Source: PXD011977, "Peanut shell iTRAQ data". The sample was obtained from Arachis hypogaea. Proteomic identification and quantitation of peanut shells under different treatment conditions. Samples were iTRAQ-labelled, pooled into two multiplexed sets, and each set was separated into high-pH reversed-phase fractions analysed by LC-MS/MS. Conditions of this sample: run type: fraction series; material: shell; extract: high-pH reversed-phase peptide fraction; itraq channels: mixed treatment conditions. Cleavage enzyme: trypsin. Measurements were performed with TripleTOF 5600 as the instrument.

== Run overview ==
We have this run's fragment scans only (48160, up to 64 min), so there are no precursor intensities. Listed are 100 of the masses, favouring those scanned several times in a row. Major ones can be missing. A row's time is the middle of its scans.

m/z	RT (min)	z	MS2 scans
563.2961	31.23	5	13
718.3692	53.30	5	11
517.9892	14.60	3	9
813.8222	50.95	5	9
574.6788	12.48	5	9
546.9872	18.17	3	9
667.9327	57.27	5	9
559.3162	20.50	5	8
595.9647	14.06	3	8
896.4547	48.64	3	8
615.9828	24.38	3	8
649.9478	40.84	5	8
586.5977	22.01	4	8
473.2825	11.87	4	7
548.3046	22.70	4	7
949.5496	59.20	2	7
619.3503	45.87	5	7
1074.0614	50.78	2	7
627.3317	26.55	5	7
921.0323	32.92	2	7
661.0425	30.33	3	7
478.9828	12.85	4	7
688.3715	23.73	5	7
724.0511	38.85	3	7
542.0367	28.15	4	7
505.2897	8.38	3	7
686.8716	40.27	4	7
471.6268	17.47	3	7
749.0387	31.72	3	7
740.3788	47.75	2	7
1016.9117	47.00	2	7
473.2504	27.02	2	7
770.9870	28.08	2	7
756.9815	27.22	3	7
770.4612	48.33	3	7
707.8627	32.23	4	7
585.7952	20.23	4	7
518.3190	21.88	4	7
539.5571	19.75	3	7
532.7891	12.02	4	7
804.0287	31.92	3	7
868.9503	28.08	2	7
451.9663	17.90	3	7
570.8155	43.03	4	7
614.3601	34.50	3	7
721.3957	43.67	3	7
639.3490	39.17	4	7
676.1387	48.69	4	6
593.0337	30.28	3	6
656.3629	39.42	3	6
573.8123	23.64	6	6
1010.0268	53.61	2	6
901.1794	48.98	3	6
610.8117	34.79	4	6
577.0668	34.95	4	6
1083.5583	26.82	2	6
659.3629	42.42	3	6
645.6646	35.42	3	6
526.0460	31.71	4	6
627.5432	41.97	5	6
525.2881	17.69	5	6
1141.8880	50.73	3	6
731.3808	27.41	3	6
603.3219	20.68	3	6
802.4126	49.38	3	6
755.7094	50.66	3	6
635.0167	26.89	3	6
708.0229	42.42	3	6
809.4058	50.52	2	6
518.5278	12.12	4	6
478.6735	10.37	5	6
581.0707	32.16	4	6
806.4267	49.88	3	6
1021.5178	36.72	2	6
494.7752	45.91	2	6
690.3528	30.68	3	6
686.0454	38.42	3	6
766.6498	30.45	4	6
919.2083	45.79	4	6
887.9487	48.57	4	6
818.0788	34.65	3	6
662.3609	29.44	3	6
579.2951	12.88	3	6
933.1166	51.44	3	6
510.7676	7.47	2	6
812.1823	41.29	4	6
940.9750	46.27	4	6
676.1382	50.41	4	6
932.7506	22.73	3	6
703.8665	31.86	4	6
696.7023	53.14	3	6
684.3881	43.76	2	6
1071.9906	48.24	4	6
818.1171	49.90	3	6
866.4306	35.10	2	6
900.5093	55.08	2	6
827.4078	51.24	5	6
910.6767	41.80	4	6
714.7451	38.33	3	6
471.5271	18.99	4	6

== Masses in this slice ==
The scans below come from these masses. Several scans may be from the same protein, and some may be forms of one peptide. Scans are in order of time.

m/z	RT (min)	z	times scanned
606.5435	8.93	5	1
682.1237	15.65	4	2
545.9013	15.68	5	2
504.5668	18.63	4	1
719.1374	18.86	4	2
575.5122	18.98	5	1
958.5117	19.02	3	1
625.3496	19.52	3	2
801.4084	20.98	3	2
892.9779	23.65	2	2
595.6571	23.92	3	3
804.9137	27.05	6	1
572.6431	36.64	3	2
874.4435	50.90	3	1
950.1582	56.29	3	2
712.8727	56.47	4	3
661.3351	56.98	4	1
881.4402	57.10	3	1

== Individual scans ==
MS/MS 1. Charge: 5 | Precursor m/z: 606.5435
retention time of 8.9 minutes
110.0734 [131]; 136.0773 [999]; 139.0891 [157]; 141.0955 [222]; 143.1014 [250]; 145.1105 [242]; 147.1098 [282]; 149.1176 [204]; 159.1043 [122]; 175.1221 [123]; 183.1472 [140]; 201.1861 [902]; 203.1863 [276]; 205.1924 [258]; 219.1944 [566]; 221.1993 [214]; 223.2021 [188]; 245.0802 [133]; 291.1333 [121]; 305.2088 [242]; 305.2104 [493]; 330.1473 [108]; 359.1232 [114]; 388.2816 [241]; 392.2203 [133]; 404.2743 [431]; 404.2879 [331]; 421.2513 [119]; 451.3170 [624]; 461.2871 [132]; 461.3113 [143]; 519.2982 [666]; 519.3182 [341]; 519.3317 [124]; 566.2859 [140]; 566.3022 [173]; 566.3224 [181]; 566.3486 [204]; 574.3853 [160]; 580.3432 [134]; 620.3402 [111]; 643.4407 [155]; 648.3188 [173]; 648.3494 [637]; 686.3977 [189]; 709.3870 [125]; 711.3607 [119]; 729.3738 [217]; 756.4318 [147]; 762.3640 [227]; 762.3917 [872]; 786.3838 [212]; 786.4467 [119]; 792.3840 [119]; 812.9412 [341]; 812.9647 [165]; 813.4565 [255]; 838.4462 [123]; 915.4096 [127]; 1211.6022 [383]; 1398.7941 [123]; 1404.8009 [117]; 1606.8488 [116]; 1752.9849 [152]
Marked peaks:
| m/z | ion |
|---|---|
| 305.2104 | cleaved tag |
| 404.2743 | b1 |
| 451.3170 | y1 |
| 519.2982 | b2 |
| 643.4407 | int(PIK[iTRAQ8plex]) |
| 648.3494 | b3 |
| 686.3977 | y9(3+) |
| 762.3917 | b4 |
| 812.9647 | y8(2+) |
| 838.4462 | y4 |
| 1398.7941 | y6 |
Putative IDs:
1. [iTRAQ8plex]-VDENPIK[iTRAQ8plex]PEK[iTRAQ8plex]QEEEK[iTRAQ8plex] (prob. 99%)
Protein: a variant or close relative of Root-knot resistance protein (DS421_19g650280, A0A6B9V813)

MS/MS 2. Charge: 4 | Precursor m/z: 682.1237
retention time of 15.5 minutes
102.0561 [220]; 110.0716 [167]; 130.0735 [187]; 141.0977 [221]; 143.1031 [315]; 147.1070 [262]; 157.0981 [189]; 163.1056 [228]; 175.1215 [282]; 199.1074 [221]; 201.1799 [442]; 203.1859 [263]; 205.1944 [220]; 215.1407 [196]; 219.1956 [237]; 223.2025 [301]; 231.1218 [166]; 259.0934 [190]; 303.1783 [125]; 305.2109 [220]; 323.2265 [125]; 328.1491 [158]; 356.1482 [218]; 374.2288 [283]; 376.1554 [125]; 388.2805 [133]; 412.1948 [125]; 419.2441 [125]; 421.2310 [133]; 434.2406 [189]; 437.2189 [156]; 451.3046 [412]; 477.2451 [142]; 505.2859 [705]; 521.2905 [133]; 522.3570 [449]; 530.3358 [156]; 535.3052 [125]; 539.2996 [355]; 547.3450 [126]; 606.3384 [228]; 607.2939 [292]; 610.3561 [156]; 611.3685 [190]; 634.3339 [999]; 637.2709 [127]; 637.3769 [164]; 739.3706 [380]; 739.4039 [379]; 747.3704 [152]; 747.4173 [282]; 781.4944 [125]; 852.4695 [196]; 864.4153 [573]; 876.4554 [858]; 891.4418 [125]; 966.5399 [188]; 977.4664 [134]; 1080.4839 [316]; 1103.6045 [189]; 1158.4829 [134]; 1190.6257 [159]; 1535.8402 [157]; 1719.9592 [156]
Marked peaks:
| m/z | ion |
|---|---|
| 102.0561 | immonium E |
| 305.2109 | cleaved tag |
| 328.1491 | int(EPT) |
| 505.2859 | b2 |
| 522.3570 | y2 |
| 606.3384 | a3 |
| 634.3339 | b3 |
| 637.3769 | y3 |
| 747.4173 | b4 |
| 876.4554 | b5 |
| 1103.6045 | b7 |
| 1190.6257 | y8 |
| 1719.9592 | y10-17 |
Putative IDs:
1. [iTRAQ8plex]-EAEIEINK[iTRAQ8plex]PEEPTDAK[iTRAQ8plex] (prob. 99%)
Protein: Root-knot resistance protein (DS421_19g650280, A0A6B9V813)

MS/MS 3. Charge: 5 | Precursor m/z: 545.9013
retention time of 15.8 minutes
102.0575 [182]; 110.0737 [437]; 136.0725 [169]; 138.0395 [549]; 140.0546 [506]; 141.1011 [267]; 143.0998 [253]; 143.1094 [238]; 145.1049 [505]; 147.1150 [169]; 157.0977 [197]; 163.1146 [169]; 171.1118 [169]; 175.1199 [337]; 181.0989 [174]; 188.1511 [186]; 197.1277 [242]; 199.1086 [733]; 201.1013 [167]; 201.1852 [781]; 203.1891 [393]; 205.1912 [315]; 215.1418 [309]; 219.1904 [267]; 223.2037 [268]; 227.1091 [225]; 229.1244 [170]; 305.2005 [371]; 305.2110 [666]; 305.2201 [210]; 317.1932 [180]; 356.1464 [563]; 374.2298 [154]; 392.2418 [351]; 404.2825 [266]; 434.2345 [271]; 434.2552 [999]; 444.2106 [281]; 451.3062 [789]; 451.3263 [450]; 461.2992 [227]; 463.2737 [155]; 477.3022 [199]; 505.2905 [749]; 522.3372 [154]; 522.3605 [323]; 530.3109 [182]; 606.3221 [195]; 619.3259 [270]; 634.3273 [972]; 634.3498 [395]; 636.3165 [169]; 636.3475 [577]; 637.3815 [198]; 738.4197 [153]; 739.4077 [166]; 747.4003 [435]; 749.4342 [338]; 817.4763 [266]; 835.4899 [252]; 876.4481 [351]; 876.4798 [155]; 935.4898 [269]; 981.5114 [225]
Same neutral mass as scan 2, at another charge and at about the same time. Recurring here: scan 2's b2, b3, b5, y2 and y3.
Marked peaks:
| m/z | ion |
|---|---|
| 305.2110 | cleaved tag |
| 356.1464 | int(PEE) |
| 434.2552 | b1 |
| 451.3263 | y1 |
| 477.3022 | a2 |
| 505.2905 | b2 |
| 522.3605 | y2 |
| 634.3273 | b3 |
| 637.3815 | y3 |
| 738.4197 | y4 |
| 817.4763 | y5-18 |
| 835.4899 | y5 |
| 876.4481 | b5 |
Putative IDs:
1. [iTRAQ8plex]-EAEIEINK[iTRAQ8plex]PEEPTDAK[iTRAQ8plex] (prob. 99%)
Protein: Root-knot resistance protein (DS421_19g650280, A0A6B9V813)

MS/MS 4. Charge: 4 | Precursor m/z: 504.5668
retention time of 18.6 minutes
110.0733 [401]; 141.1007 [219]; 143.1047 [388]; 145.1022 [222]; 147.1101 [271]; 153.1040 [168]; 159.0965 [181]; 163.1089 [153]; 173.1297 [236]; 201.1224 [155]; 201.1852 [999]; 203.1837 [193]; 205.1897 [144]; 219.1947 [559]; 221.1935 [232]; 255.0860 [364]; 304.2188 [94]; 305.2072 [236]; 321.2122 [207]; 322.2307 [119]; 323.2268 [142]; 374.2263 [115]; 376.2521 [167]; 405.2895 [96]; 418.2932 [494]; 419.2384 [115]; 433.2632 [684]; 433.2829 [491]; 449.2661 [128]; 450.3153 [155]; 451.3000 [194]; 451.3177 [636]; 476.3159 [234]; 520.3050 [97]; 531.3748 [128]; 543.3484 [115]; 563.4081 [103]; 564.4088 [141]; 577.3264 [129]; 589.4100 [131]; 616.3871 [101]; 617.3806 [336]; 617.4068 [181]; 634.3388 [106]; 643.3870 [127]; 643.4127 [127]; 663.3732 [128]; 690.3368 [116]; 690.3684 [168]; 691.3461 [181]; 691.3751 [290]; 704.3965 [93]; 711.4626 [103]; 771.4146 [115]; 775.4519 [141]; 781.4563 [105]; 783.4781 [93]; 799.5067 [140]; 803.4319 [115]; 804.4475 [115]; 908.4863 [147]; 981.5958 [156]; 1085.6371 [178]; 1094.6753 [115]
Marked peaks:
| m/z | ion |
|---|---|
| 433.2632 | b1 |
| 451.3177 | y1 |
| 476.3159 | a2 |
| 543.3484 | y4(2+) |
| 617.3806 | b3 |
| 643.4127 | y6(2+) |
| 783.4781 | y9-17(2+) |
| 799.5067 | b5-18 |
Putative IDs:
1. [iTRAQ8plex]-QALISLSDK[iTRAQ8plex]K[iTRAQ8plex] (prob. 65%)
2. something unlisted (prob. 35%)
Protein: MGS-like domain-containing protein (Ahy_A10g047029, A0A445B1A4), if the peptide is right

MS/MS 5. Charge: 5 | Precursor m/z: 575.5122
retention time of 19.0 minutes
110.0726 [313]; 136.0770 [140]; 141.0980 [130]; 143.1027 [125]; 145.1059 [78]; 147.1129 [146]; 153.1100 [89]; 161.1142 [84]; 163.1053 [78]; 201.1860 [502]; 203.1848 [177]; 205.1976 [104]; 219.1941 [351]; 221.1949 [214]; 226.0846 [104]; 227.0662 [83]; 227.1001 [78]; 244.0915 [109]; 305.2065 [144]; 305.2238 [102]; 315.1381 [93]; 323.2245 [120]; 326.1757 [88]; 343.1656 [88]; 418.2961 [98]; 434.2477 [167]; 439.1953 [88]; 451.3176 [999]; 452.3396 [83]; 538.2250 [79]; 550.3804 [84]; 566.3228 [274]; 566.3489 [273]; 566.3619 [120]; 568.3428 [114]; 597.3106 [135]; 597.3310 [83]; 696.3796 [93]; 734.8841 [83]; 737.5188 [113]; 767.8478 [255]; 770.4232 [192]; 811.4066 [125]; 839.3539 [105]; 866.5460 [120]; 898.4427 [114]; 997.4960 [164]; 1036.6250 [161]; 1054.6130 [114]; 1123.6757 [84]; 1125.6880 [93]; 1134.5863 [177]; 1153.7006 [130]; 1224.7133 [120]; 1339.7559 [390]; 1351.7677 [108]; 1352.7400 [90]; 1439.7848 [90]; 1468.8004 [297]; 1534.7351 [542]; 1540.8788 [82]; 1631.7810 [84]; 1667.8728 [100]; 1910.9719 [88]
Marked peaks:
| m/z | ion |
|---|---|
| 451.3176 | y1 |
| 550.3804 | y2 |
| 568.3428 | b5-18(2+) |
| 737.5188 | b1 |
| 770.4232 | b9(2+) |
| 866.5460 | b2 |
| 1036.6250 | b4-18 |
| 1054.6130 | b4 |
| 1153.7006 | b5 |
| 1224.7133 | b6 |
| 1339.7559 | b7 |
| 1468.8004 | b8 |
| 1631.7810 | y12-18 |
| 1667.8728 | b10 |
| 1910.9719 | b12 |
Putative IDs:
1. [iTRAQ8plex]-K[iTRAQ8plex]ETSVADEAQNEVAQDVK[iTRAQ8plex] (prob. 99%)
Protein: Root-knot resistance protein (DS421_19g650280, A0A6B9V813)

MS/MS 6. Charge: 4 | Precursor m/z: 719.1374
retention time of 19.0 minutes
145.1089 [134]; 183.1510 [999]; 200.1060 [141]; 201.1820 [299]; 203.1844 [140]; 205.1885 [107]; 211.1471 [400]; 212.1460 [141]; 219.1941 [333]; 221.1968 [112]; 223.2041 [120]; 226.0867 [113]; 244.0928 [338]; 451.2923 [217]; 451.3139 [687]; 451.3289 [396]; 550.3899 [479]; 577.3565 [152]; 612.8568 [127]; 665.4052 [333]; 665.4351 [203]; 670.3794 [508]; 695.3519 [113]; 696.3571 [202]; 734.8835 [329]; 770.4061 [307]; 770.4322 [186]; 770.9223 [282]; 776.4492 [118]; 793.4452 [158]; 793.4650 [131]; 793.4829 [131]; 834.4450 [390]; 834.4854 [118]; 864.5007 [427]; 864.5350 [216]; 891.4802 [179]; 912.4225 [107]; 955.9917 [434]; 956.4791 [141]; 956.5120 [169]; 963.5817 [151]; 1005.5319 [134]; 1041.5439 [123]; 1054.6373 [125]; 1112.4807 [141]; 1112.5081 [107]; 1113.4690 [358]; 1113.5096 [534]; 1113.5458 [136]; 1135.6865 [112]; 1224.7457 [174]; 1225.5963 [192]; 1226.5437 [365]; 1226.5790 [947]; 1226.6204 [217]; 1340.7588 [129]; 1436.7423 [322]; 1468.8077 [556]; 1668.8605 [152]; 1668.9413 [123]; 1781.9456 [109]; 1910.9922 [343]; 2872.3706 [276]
The same neutral mass as scan 5, at another charge and at about the same time. Recurring here: scan 5's b8, b9(2+), b12, y1 and y2.
Marked peaks:
| m/z | ion |
|---|---|
| 451.3139 | y1 |
| 550.3899 | y2 |
| 577.3565 | b5(2+) |
| 665.4052 | y3 |
| 670.3794 | b7(2+) |
| 770.4322 | b9(2+) |
| 776.4492 | y4-17 |
| 793.4650 | y4 |
| 834.4450 | b10(2+) |
| 864.5007 | y5 |
| 891.4802 | b11(2+) |
| 955.9917 | b12(2+) |
| 963.5817 | y6 |
| 1005.5319 | b13(2+) |
| 1054.6373 | b4 |
| 1135.6865 | b5-18 |
| 1224.7457 | b6 |
| 1468.8077 | b8 |
| 1781.9456 | b11 |
| 1910.9922 | b12 |
Putative IDs:
1. [iTRAQ8plex]-K[iTRAQ8plex]ETSVADEAQNEVAQDVK[iTRAQ8plex] (prob. 99%)
Protein: Root-knot resistance protein (DS421_19g650280, A0A6B9V813)

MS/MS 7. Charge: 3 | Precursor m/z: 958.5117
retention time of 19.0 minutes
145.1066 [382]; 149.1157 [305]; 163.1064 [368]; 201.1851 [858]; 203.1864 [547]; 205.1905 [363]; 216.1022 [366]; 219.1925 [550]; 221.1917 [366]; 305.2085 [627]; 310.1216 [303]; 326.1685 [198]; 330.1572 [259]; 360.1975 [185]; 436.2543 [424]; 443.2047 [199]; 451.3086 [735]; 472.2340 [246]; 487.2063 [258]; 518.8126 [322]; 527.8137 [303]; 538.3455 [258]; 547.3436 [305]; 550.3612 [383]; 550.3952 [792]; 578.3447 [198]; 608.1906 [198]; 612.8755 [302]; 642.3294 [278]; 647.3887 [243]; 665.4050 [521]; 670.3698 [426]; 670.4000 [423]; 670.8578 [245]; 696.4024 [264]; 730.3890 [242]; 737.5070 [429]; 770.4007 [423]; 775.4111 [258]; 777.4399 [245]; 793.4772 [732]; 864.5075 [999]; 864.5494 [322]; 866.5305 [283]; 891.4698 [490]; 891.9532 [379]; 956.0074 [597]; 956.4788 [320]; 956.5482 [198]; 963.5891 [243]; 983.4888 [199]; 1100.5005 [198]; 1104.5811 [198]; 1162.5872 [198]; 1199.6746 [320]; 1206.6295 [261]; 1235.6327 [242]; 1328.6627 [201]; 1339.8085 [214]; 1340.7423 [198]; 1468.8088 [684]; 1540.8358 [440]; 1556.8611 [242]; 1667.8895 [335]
Same neutral mass as scan 6, at another charge and at about the same time. Shared peaks include that scan's b8, b11(2+), b12(2+), y2, y3, y4, y5 and y6.
Marked peaks:
| m/z | ion |
|---|---|
| 518.8126 | b4-18(2+) |
| 527.8137 | b4(2+) |
| 550.3952 | y2 |
| 612.8755 | b6(2+) |
| 665.4050 | y3 |
| 670.4000 | b7(2+) |
| 737.5070 | b1 |
| 793.4772 | y4 |
| 864.5075 | y5 |
| 891.4698 | b11(2+) |
| 956.0074 | b12(2+) |
| 963.5891 | y6 |
| 1162.5872 | b16(2+) |
| 1468.8088 | b8 |
| 1667.8895 | b10 |
Putative IDs:
1. [iTRAQ8plex]-K[iTRAQ8plex]ETSVADEAQNEVAQDVK[iTRAQ8plex] (prob. 99%)
Protein: Root-knot resistance protein (DS421_19g650280, A0A6B9V813)

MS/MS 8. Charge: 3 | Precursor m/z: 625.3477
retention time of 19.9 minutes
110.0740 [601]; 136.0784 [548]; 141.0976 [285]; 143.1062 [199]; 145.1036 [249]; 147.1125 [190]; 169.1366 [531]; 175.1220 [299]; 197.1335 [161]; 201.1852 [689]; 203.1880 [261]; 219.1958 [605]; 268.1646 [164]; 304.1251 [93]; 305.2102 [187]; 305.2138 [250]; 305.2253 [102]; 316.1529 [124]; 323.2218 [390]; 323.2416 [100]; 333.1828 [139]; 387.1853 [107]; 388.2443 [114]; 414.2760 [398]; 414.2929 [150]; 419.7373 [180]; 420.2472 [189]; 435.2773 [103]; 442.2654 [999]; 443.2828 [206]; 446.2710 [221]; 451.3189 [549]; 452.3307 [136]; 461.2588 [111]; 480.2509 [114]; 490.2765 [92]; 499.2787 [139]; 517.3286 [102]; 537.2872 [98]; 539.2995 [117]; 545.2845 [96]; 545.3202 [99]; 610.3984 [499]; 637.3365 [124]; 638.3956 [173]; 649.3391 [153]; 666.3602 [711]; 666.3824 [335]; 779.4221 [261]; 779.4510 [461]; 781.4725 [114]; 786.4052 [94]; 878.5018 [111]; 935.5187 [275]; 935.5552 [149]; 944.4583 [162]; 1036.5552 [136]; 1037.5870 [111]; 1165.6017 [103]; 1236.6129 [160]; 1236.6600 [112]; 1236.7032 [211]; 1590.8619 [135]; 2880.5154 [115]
Marked peaks:
| m/z | ion |
|---|---|
| 110.0740 | immonium H |
| 136.0784 | immonium Y |
| 175.1220 | y1 |
| 268.1646 | int(PVA) |
| 305.2102 | cleaved tag |
| 333.1828 | y3 |
| 387.1853 | int(ETGV) |
| 414.2760 | a1 |
| 419.7373 | b5(2+) |
| 442.2654 | b1 |
| 446.2710 | y4 |
| 461.2588 | b6-18(2+) |
| 539.2995 | b8-18(2+) |
| 610.3984 | a3 |
| 638.3956 | b3 |
| 649.3391 | y6-17 |
| 666.3602 | y6 |
| 779.4510 | y7 |
| 878.5018 | y8 |
| 935.5187 | y9 |
| 1165.6017 | y11 |
| 1236.6600 | y12 |
Putative IDs:
1. [iTRAQ8plex]-HPVAETGVIGYIGTR (prob. 99%)
Protein: Peptidase M20 dimerisation domain-containing protein (Ahy_A09g046334, A0A445BPI3)

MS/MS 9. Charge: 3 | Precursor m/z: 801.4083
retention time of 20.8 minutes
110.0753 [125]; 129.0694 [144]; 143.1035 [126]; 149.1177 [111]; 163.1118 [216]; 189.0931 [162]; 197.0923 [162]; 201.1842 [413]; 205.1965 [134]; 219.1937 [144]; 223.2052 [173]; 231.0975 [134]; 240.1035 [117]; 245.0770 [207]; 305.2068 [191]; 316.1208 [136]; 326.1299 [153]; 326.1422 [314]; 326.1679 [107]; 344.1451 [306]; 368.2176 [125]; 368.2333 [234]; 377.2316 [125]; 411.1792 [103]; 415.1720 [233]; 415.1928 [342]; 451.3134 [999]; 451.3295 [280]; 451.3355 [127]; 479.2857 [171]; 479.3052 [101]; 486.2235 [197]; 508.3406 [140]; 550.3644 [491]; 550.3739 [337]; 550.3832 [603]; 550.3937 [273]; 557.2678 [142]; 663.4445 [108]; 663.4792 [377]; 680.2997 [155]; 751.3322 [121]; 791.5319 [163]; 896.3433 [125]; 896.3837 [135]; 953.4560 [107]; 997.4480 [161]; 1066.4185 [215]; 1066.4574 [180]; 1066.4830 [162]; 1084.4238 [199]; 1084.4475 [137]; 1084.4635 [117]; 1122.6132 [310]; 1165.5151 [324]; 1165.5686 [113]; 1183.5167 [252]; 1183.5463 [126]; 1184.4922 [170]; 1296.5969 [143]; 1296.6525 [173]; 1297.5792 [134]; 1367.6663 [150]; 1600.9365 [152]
Marked peaks:
| m/z | ion |
|---|---|
| 197.0923 | b2-18 |
| 326.1299 | b3-18 |
| 344.1451 | b3 |
| 451.3134 | y1 |
| 486.2235 | b5 |
| 550.3832 | y2 |
| 663.4792 | y3 |
| 791.5319 | y4 |
| 896.3837 | b9 |
| 1066.4574 | b11-18 |
| 1084.4475 | b11 |
| 1165.5151 | b12-18 |
| 1183.5167 | b12 |
| 1296.5969 | b13 |
| 1367.6663 | b14 |
Putative IDs:
1. [Acetyl]-ATEAAASDHTSVIADEQIVK[iTRAQ8plex] (prob. 99%)
Protein: Root-knot resistance protein (DS421_19g650280, A0A6B9V813)

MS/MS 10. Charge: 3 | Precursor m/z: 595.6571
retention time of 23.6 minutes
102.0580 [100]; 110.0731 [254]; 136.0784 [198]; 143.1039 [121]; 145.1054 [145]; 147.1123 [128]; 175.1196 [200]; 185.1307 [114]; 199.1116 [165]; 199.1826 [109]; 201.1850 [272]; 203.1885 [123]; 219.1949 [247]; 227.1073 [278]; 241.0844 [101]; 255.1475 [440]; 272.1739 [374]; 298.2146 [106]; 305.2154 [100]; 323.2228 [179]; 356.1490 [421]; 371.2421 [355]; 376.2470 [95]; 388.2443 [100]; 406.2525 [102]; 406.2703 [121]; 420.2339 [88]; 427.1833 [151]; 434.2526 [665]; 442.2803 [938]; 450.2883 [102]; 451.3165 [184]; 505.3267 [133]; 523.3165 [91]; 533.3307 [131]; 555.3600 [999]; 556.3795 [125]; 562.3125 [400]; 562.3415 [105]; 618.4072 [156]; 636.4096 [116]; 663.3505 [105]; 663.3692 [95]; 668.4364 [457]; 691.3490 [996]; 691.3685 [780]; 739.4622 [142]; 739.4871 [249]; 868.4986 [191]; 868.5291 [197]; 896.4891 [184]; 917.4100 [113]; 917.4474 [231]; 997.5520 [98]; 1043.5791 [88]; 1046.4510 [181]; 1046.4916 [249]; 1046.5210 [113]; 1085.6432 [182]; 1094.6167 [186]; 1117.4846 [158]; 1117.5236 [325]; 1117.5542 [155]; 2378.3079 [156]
Marked peaks:
| m/z | ion |
|---|---|
| 175.1196 | y1 |
| 255.1475 | y2-17 |
| 272.1739 | y2 |
| 371.2421 | y3 |
| 406.2525 | a1 |
| 427.1833 | int(PEEA) |
| 434.2526 | b1 |
| 442.2803 | y4 |
| 555.3600 | y5 |
| 562.3125 | b2 |
| 663.3692 | a3 |
| 668.4364 | y6 |
| 691.3490 | b3 |
| 739.4871 | y7 |
| 868.5291 | y8 |
| 917.4474 | b5 |
| 997.5520 | y9 |
| 1046.4916 | b6 |
| 1094.6167 | y10 |
| 1117.5236 | b7 |
Putative IDs:
1. [iTRAQ8plex]-EQEPEEALIAVPR (prob. 99%)
Protein: Root-knot resistance protein (DS421_19g650280, A0A6B9V813)

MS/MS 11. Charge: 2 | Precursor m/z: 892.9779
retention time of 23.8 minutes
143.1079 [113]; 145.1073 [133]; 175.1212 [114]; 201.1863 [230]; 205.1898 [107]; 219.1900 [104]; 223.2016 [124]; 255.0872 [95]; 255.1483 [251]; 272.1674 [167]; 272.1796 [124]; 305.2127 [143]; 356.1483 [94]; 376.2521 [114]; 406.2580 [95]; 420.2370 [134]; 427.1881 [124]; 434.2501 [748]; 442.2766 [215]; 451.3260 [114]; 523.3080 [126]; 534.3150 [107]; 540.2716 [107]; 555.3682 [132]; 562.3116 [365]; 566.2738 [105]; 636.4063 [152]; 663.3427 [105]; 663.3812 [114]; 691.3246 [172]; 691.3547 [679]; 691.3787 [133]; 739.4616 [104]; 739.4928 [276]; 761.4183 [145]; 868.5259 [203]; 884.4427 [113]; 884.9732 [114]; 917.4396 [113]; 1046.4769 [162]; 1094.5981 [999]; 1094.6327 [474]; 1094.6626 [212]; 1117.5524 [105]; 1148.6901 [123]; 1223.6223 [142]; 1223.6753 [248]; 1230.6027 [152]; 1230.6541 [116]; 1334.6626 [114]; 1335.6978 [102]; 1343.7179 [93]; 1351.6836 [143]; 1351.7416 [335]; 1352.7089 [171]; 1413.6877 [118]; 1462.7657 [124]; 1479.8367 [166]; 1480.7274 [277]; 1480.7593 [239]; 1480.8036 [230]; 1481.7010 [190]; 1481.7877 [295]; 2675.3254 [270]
The same neutral mass as scan 10, in a different charge state and at about the same time. Recurring here: scan 10's b6, y1, y2, y4, y5, y7, y8 and y10.
Marked peaks:
| m/z | ion |
|---|---|
| 175.1212 | y1 |
| 255.1483 | y2-17 |
| 272.1674 | y2 |
| 305.2127 | cleaved tag |
| 356.1483 | int(EPE) |
| 406.2580 | a1 |
| 434.2501 | b1 |
| 442.2766 | y4 |
| 534.3150 | a2 |
| 555.3682 | y5 |
| 562.3116 | b2 |
| 691.3547 | b3 |
| 739.4928 | y7 |
| 868.5259 | y8 |
| 917.4396 | b5 |
| 1046.4769 | b6 |
| 1094.6327 | y10 |
| 1117.5524 | b7 |
| 1223.6753 | y11 |
| 1230.6027 | b8 |
| 1343.7179 | b9 |
| 1351.7416 | y12 |
Putative IDs:
1. [iTRAQ8plex]-EQEPEEALIAVPR (prob. 99%)
Protein: Root-knot resistance protein (DS421_19g650280, A0A6B9V813)

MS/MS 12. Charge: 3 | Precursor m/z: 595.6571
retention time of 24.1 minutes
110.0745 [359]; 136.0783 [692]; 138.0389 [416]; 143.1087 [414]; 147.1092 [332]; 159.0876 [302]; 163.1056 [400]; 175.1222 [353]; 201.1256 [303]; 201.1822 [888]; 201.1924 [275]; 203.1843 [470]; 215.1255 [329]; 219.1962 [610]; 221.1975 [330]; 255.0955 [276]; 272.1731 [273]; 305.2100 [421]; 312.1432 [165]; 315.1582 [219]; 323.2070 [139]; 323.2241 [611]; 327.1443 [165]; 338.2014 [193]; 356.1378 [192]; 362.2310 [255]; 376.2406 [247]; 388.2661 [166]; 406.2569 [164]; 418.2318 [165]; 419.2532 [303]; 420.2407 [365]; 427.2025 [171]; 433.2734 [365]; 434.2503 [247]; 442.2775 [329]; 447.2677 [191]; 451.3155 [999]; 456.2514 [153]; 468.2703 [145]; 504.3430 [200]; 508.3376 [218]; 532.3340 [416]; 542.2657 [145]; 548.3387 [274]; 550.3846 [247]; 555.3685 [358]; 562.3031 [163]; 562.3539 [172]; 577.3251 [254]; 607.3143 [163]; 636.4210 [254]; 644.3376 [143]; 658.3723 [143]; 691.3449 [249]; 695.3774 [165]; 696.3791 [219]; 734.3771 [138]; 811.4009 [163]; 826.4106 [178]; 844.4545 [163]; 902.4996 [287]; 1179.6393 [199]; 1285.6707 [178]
Same precursor as scan 10 and at about the same time. Shared peaks include that scan's b1, b2, b3, y1, y2, y4 and y5.
Marked peaks:
| m/z | ion |
|---|---|
| 175.1222 | y1 |
| 272.1731 | y2 |
| 305.2100 | cleaved tag |
| 406.2569 | a1 |
| 434.2503 | b1 |
| 442.2775 | y4 |
| 555.3685 | y5 |
| 562.3031 | b2 |
| 691.3449 | b3 |
Putative IDs:
1. [iTRAQ8plex]-EQEPEEALIAVPR (prob. 90%)
Protein: Root-knot resistance protein (DS421_19g650280, A0A6B9V813)

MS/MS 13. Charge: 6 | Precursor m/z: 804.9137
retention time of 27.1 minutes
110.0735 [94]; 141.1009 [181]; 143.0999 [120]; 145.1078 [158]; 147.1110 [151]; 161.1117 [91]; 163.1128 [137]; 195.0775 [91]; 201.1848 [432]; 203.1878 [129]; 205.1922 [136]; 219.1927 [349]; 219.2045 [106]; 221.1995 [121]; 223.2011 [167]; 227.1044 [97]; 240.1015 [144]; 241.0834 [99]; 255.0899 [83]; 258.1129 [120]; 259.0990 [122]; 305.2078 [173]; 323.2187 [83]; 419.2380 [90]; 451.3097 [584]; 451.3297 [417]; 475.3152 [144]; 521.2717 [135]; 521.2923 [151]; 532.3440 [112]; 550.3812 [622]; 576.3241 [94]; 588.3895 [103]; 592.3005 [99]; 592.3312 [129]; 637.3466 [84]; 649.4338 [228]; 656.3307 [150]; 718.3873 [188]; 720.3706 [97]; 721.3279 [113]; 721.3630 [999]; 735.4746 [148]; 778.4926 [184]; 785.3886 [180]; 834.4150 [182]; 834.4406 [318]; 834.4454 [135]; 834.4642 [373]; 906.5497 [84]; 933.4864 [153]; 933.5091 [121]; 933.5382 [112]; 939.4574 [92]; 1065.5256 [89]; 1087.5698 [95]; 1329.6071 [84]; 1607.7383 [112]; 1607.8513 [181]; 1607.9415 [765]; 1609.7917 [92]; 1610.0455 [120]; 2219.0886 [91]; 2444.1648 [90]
Marked peaks:
| m/z | ion |
|---|---|
| 305.2078 | cleaved tag |
| 451.3097 | y1 |
| 521.2923 | b2 |
| 550.3812 | y2 |
| 592.3312 | b3 |
| 721.3630 | b4 |
| 778.4926 | y4 |
| 834.4454 | b5 |
| 906.5497 | y5 |
| 933.5091 | b6 |
| 1087.5698 | b8-18 |
Putative IDs:
1. [iTRAQ8plex]-SEAELVATQLDK[iTRAQ8plex]PEVEEETTREEPAEAAQEQEVVK[iTRAQ8plex] (prob. 90%)
Protein: a variant or close relative of Root-knot resistance protein (DS421_19g650280, A0A6B9V813)

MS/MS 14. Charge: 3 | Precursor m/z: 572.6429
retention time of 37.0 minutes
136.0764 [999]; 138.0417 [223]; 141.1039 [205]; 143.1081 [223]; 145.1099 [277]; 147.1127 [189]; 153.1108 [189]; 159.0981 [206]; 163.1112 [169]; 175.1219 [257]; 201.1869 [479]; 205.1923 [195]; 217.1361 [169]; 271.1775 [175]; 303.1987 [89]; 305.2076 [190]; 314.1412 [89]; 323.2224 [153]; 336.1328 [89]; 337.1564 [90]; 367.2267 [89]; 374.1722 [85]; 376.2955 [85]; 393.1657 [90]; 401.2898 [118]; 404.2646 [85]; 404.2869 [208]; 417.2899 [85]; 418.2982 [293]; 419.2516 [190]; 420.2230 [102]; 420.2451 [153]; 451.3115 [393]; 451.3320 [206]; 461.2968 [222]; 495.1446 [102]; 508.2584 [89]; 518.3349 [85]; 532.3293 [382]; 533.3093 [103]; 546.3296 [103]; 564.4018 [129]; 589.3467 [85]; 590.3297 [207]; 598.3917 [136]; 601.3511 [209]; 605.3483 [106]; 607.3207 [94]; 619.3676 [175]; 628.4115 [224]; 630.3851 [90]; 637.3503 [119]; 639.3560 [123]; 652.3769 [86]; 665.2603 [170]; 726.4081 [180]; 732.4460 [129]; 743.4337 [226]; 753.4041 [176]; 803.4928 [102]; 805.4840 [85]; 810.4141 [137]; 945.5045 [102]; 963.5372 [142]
Marked peaks:
| m/z | ion |
|---|---|
| 136.0764 | immonium Y |
| 175.1219 | y1 |
| 271.1775 | y2-17 |
| 401.2898 | y3 |
| 418.2982 | b1 |
| 628.4115 | y5 |
| 726.4081 | y6-17 |
| 743.4337 | y6 |
| 753.4041 | b4 |
| 810.4141 | b5 |
| 945.5045 | y8-18 |
| 963.5372 | y8 |
Putative IDs:
1. [iTRAQ8plex]-LN[Deamidated]GYGYDNLILR (prob. 60%)
2. [iTRAQ8plex]-LNGYGYDNLILR selected as M+1 (prob. 10%)
3. something unlisted (prob. 30%)
Protein: Eukaryotic translation initiation factor 3 subunit G (Ahy_A03g011034, A0A445DPD6), if the peptide is right

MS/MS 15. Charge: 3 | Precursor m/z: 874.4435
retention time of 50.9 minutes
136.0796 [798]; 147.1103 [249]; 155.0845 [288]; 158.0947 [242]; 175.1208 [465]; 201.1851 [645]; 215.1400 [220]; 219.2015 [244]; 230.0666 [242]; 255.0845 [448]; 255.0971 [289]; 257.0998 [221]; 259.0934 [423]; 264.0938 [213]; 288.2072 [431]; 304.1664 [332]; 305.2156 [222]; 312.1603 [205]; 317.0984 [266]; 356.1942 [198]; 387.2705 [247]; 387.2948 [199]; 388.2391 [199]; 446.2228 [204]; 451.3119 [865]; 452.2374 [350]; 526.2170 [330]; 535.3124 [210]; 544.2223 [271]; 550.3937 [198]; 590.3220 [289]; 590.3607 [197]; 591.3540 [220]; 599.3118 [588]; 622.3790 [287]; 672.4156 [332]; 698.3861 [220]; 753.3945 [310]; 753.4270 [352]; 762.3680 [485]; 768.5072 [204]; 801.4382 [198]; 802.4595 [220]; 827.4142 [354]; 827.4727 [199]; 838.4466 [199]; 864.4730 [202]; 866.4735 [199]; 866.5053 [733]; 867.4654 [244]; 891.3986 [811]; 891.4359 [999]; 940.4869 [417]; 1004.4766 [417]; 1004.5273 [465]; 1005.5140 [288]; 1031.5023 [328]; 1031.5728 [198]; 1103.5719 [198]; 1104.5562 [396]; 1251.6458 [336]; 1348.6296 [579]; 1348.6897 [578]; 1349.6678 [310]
Marked peaks:
| m/z | ion |
|---|---|
| 136.0796 | immonium Y |
| 158.0947 | y1-17 |
| 175.1208 | y1 |
| 288.2072 | y2 |
| 305.2156 | cleaved tag |
| 387.2705 | y3 |
| 599.3118 | b2 |
| 672.4156 | y6 |
| 698.3861 | b3-64 |
| 762.3680 | b3 |
| 801.4382 | y7 |
| 891.4359 | b4 |
| 1004.5273 | b5 |
| 1103.5719 | b6 |
| 1251.6458 | y11 |
| 1348.6897 | y12 |
Putative IDs:
1. [iTRAQ8plex]-M[Oxidation]FYEIVVAPGYTEEGLDVLR (prob. 99%)
Protein: MGS-like domain-containing protein (Ahy_A10g047029, A0A445B1A4)

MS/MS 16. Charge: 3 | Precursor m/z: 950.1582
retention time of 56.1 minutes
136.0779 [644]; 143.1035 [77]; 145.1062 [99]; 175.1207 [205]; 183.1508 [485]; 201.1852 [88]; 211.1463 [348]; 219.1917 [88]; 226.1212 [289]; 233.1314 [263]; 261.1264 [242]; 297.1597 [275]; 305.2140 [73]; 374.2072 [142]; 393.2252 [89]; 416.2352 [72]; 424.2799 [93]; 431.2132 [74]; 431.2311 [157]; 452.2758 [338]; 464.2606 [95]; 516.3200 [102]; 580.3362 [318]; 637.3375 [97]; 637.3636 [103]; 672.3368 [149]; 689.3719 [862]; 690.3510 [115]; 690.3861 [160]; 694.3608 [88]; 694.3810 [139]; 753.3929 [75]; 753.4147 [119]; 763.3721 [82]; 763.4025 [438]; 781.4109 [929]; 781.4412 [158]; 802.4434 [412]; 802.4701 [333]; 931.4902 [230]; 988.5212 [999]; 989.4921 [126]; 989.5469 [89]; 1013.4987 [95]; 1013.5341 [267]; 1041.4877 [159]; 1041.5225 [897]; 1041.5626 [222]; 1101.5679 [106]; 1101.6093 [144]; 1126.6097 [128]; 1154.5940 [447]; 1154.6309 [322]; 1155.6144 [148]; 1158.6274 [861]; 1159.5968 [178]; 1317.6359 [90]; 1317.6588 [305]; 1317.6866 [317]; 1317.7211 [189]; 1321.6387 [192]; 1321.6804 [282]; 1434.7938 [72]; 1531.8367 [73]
Marked peaks:
| m/z | ion |
|---|---|
| 136.0779 | immonium Y |
| 175.1207 | y1 |
| 183.1508 | int(PL-28) |
| 211.1463 | int(PL) |
| 305.2140 | cleaved tag |
| 374.2072 | int(PYI) |
| 393.2252 | y3 |
| 424.2799 | a1 |
| 431.2311 | int(PLYG) |
| 452.2758 | b1 |
| 464.2606 | y4 |
| 580.3362 | b2 |
| 637.3636 | b3 |
| 672.3368 | y6-17 |
| 689.3719 | y6 |
| 694.3810 | b4 |
| 753.4147 | a5 |
| 763.4025 | b5-18 |
| 781.4109 | b5 |
| 802.4701 | y7 |
| 931.4902 | y8 |
| 988.5212 | y9 |
| 1013.5341 | a7 |
| 1041.5225 | b7 |
| 1101.6093 | y10 |
| 1154.6309 | b8 |
| 1158.6274 | y11 |
| 1317.6866 | b9 |
| 1321.6804 | y12 |
| 1434.7938 | y13 |
| 1531.8367 | y14 |
Putative IDs:
1. [iTRAQ8plex]-FQGGSPYIYPLYGLGELPQAFAR (prob. 99%)
Protein: Guanosine nucleotide diphosphate dissociation inhibitor (Ahy_A03g010704, A0A445DN92)

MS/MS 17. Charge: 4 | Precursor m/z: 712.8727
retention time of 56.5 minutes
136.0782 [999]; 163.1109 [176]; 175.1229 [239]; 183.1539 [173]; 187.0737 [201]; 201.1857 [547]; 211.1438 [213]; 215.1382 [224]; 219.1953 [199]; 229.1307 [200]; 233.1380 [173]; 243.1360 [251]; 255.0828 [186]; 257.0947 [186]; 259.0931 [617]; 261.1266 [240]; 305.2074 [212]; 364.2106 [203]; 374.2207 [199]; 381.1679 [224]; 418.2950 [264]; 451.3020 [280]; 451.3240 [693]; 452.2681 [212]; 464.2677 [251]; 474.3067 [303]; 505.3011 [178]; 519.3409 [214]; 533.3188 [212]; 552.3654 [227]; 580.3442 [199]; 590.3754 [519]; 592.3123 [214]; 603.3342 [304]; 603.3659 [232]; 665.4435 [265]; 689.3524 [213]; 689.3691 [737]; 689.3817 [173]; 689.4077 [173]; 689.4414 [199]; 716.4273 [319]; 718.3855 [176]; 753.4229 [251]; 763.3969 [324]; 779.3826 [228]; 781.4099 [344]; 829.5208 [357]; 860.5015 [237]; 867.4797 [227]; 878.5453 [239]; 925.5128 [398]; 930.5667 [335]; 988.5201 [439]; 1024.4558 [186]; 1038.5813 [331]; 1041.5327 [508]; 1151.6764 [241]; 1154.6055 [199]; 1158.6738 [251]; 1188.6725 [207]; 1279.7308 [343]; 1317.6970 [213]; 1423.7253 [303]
The same neutral mass as scan 16, in a different charge state and at about the same time. The peaks in common include scan 16's b2, b5, b7, b8, b9, y4, y6 and y9.
Marked peaks:
| m/z | ion |
|---|---|
| 136.0782 | immonium Y |
| 229.1307 | y2-17 |
| 464.2677 | y4 |
| 580.3442 | b2 |
| 592.3123 | y5 |
| 689.3691 | y6 |
| 753.4229 | a5 |
| 763.3969 | b5-18 |
| 781.4099 | b5 |
| 988.5201 | y9 |
| 1041.5327 | b7 |
| 1154.6055 | b8 |
| 1317.6970 | b9 |
Putative IDs:
1. [iTRAQ8plex]-FQGGSPYIYPLYGLGELPQAFAR (prob. 90%)
Protein: Guanosine nucleotide diphosphate dissociation inhibitor (Ahy_A03g010704, A0A445DN92)

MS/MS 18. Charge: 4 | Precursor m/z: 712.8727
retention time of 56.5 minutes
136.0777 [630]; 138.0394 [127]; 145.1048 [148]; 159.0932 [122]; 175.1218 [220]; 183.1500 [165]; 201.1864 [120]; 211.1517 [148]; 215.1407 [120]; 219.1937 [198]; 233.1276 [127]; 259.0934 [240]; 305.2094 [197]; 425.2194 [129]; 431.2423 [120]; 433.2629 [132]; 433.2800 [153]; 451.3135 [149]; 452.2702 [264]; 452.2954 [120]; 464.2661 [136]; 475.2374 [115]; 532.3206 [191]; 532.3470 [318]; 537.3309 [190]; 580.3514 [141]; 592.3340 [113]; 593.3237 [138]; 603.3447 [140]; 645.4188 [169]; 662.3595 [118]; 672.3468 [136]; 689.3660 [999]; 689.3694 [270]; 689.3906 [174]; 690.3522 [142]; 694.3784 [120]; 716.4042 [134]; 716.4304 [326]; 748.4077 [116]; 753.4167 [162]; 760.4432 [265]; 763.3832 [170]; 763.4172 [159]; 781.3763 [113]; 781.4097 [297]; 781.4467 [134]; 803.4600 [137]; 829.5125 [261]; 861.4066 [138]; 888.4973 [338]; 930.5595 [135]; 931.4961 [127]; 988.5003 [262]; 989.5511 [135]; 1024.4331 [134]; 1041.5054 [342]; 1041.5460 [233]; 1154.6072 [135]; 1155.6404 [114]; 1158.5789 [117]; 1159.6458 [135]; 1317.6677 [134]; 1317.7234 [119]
The same precursor as scan 17 and at about the same time. Shared peaks include that scan's b5, b8, b9 and y6.
Marked peaks:
| m/z | ion |
|---|---|
| 305.2094 | cleaved tag |
| 672.3468 | y6-17 |
| 689.3694 | y6 |
| 694.3784 | b4 |
| 753.4167 | a5 |
| 781.4097 | b5 |
| 931.4961 | y8 |
| 1154.6072 | b8 |
| 1317.6677 | b9 |
Putative IDs:
1. [iTRAQ8plex]-FQGGSPYIYPLYGLGELPQAFAR (prob. 90%)
Protein: Guanosine nucleotide diphosphate dissociation inhibitor (Ahy_A03g010704, A0A445DN92)

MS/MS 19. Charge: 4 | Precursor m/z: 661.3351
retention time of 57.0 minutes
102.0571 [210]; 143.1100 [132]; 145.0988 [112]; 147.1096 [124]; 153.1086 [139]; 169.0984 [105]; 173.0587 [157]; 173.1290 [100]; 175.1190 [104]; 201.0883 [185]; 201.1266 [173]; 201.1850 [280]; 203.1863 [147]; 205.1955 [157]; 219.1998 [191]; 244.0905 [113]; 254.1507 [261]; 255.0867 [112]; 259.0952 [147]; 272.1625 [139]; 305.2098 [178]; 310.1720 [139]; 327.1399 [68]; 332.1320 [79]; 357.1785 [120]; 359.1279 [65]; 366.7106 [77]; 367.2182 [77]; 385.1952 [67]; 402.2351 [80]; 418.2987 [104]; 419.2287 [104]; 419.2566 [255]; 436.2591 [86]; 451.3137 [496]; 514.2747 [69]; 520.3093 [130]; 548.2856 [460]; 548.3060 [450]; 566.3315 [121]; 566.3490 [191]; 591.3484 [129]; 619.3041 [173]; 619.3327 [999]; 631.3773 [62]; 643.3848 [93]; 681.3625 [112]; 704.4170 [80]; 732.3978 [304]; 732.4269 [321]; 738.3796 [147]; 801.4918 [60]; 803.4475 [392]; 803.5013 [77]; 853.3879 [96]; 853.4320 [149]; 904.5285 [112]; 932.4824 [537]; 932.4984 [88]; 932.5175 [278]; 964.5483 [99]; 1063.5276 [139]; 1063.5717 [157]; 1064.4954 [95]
Marked peaks:
| m/z | ion |
|---|---|
| 305.2098 | cleaved tag |
| 419.2566 | b1 |
| 451.3137 | y1 |
| 520.3093 | a2 |
| 548.3060 | b2 |
| 566.3490 | y2 |
| 591.3484 | a3 |
| 619.3327 | b3 |
| 681.3625 | y3 |
| 732.4269 | b4 |
| 738.3796 | y4 |
| 803.4475 | b5 |
| 853.4320 | y5 |
| 932.4984 | b6 |
| 1063.5276 | b7 |
Putative IDs:
1. [iTRAQ8plex]-NEAIAEMIASLVNEDGDDK[iTRAQ8plex] (prob. 99%)
Protein: Root-knot resistance protein (DS421_19g650280, A0A6B9V813)

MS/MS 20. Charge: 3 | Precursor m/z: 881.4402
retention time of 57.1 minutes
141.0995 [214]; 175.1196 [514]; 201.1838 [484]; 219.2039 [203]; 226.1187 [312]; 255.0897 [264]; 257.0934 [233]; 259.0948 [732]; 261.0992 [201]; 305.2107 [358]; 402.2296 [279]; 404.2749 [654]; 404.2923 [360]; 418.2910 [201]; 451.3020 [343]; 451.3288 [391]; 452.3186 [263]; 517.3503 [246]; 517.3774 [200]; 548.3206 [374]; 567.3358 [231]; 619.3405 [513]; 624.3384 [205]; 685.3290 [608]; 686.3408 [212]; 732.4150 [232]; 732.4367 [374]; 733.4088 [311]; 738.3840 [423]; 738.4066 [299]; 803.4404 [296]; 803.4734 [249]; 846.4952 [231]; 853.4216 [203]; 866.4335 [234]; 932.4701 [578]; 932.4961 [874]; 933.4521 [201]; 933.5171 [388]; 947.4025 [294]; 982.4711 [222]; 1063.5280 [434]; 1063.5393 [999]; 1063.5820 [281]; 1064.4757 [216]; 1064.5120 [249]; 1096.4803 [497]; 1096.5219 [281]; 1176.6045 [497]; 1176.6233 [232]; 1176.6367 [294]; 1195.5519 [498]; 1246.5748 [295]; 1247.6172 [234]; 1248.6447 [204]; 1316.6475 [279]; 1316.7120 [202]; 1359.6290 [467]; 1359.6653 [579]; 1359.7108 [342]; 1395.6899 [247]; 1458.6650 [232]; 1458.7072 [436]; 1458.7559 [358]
The same neutral mass as scan 19, in a different charge state and at about the same time. The peaks in common include that scan's b3, b4, b5, b6, b7, y4 and y5.
Marked peaks:
| m/z | ion |
|---|---|
| 305.2107 | cleaved tag |
| 619.3405 | b3 |
| 732.4150 | b4 |
| 738.3840 | y4 |
| 803.4404 | b5 |
| 853.4216 | y5 |
| 932.4961 | b6 |
| 982.4711 | y6 |
| 1063.5393 | b7 |
| 1096.5219 | y7 |
| 1176.6233 | b8 |
| 1195.5519 | y8 |
| 1395.6899 | y10 |
Putative IDs:
1. [iTRAQ8plex]-NEAIAEMIASLVNEDGDDK[iTRAQ8plex] (prob. 99%)
Protein: Root-knot resistance protein (DS421_19g650280, A0A6B9V813)

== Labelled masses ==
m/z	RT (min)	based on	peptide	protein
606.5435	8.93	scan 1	[iTRAQ8plex]-VDENPIK[iTRAQ8plex]PEK[iTRAQ8plex]QEEEK[iTRAQ8plex]	a variant or close relative of Root-knot resistance protein (A0A6B9V813)
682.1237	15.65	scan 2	[iTRAQ8plex]-EAEIEINK[iTRAQ8plex]PEEPTDAK[iTRAQ8plex]	Root-knot resistance protein (A0A6B9V813)
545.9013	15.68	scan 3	[iTRAQ8plex]-EAEIEINK[iTRAQ8plex]PEEPTDAK[iTRAQ8plex]	Root-knot resistance protein (A0A6B9V813)
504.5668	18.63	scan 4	[iTRAQ8plex]-QALISLSDK[iTRAQ8plex]K[iTRAQ8plex] (uncertain)	MGS-like domain-containing protein (A0A445B1A4), if the peptide is right
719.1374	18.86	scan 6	[iTRAQ8plex]-K[iTRAQ8plex]ETSVADEAQNEVAQDVK[iTRAQ8plex]	Root-knot resistance protein (A0A6B9V813)
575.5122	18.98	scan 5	[iTRAQ8plex]-K[iTRAQ8plex]ETSVADEAQNEVAQDVK[iTRAQ8plex]	Root-knot resistance protein (A0A6B9V813)
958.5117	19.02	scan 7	[iTRAQ8plex]-K[iTRAQ8plex]ETSVADEAQNEVAQDVK[iTRAQ8plex]	Root-knot resistance protein (A0A6B9V813)
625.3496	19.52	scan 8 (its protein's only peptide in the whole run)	[iTRAQ8plex]-HPVAETGVIGYIGTR	Peptidase M20 dimerisation domain-containing protein (A0A445BPI3) (rests on one peptide)
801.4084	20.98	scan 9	[Acetyl]-ATEAAASDHTSVIADEQIVK[iTRAQ8plex]	Root-knot resistance protein (A0A6B9V813)
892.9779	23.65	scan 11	[iTRAQ8plex]-EQEPEEALIAVPR	Root-knot resistance protein (A0A6B9V813)
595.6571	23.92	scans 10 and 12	[iTRAQ8plex]-EQEPEEALIAVPR	Root-knot resistance protein (A0A6B9V813)
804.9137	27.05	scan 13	[iTRAQ8plex]-SEAELVATQLDK[iTRAQ8plex]PEVEEETTREEPAEAAQEQEVVK[iTRAQ8plex]	a variant or close relative of Root-knot resistance protein (A0A6B9V813)
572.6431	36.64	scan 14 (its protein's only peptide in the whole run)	[iTRAQ8plex]-LN[Deamidated]GYGYDNLILR (uncertain)	Eukaryotic translation initiation factor 3 subunit G (A0A445DPD6), if the peptide is right (rests on one peptide)
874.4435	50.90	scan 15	[iTRAQ8plex]-M[Oxidation]FYEIVVAPGYTEEGLDVLR	MGS-like domain-containing protein (A0A445B1A4)
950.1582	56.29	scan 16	[iTRAQ8plex]-FQGGSPYIYPLYGLGELPQAFAR	Guanosine nucleotide diphosphate dissociation inhibitor (A0A445DN92)
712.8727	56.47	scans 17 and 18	[iTRAQ8plex]-FQGGSPYIYPLYGLGELPQAFAR	Guanosine nucleotide diphosphate dissociation inhibitor (A0A445DN92)
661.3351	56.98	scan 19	[iTRAQ8plex]-NEAIAEMIASLVNEDGDDK[iTRAQ8plex]	Root-knot resistance protein (A0A6B9V813)
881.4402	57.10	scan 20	[iTRAQ8plex]-NEAIAEMIASLVNEDGDDK[iTRAQ8plex]	Root-knot resistance protein (A0A6B9V813)

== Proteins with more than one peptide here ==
- Scans 1, 2, 3, 5, 6, 7, 9, 10, 11, 12, 13, 19 and 20: 7 peptides of Root-knot resistance protein (DS421_19g650280, A0A6B9V813) or of its close relatives.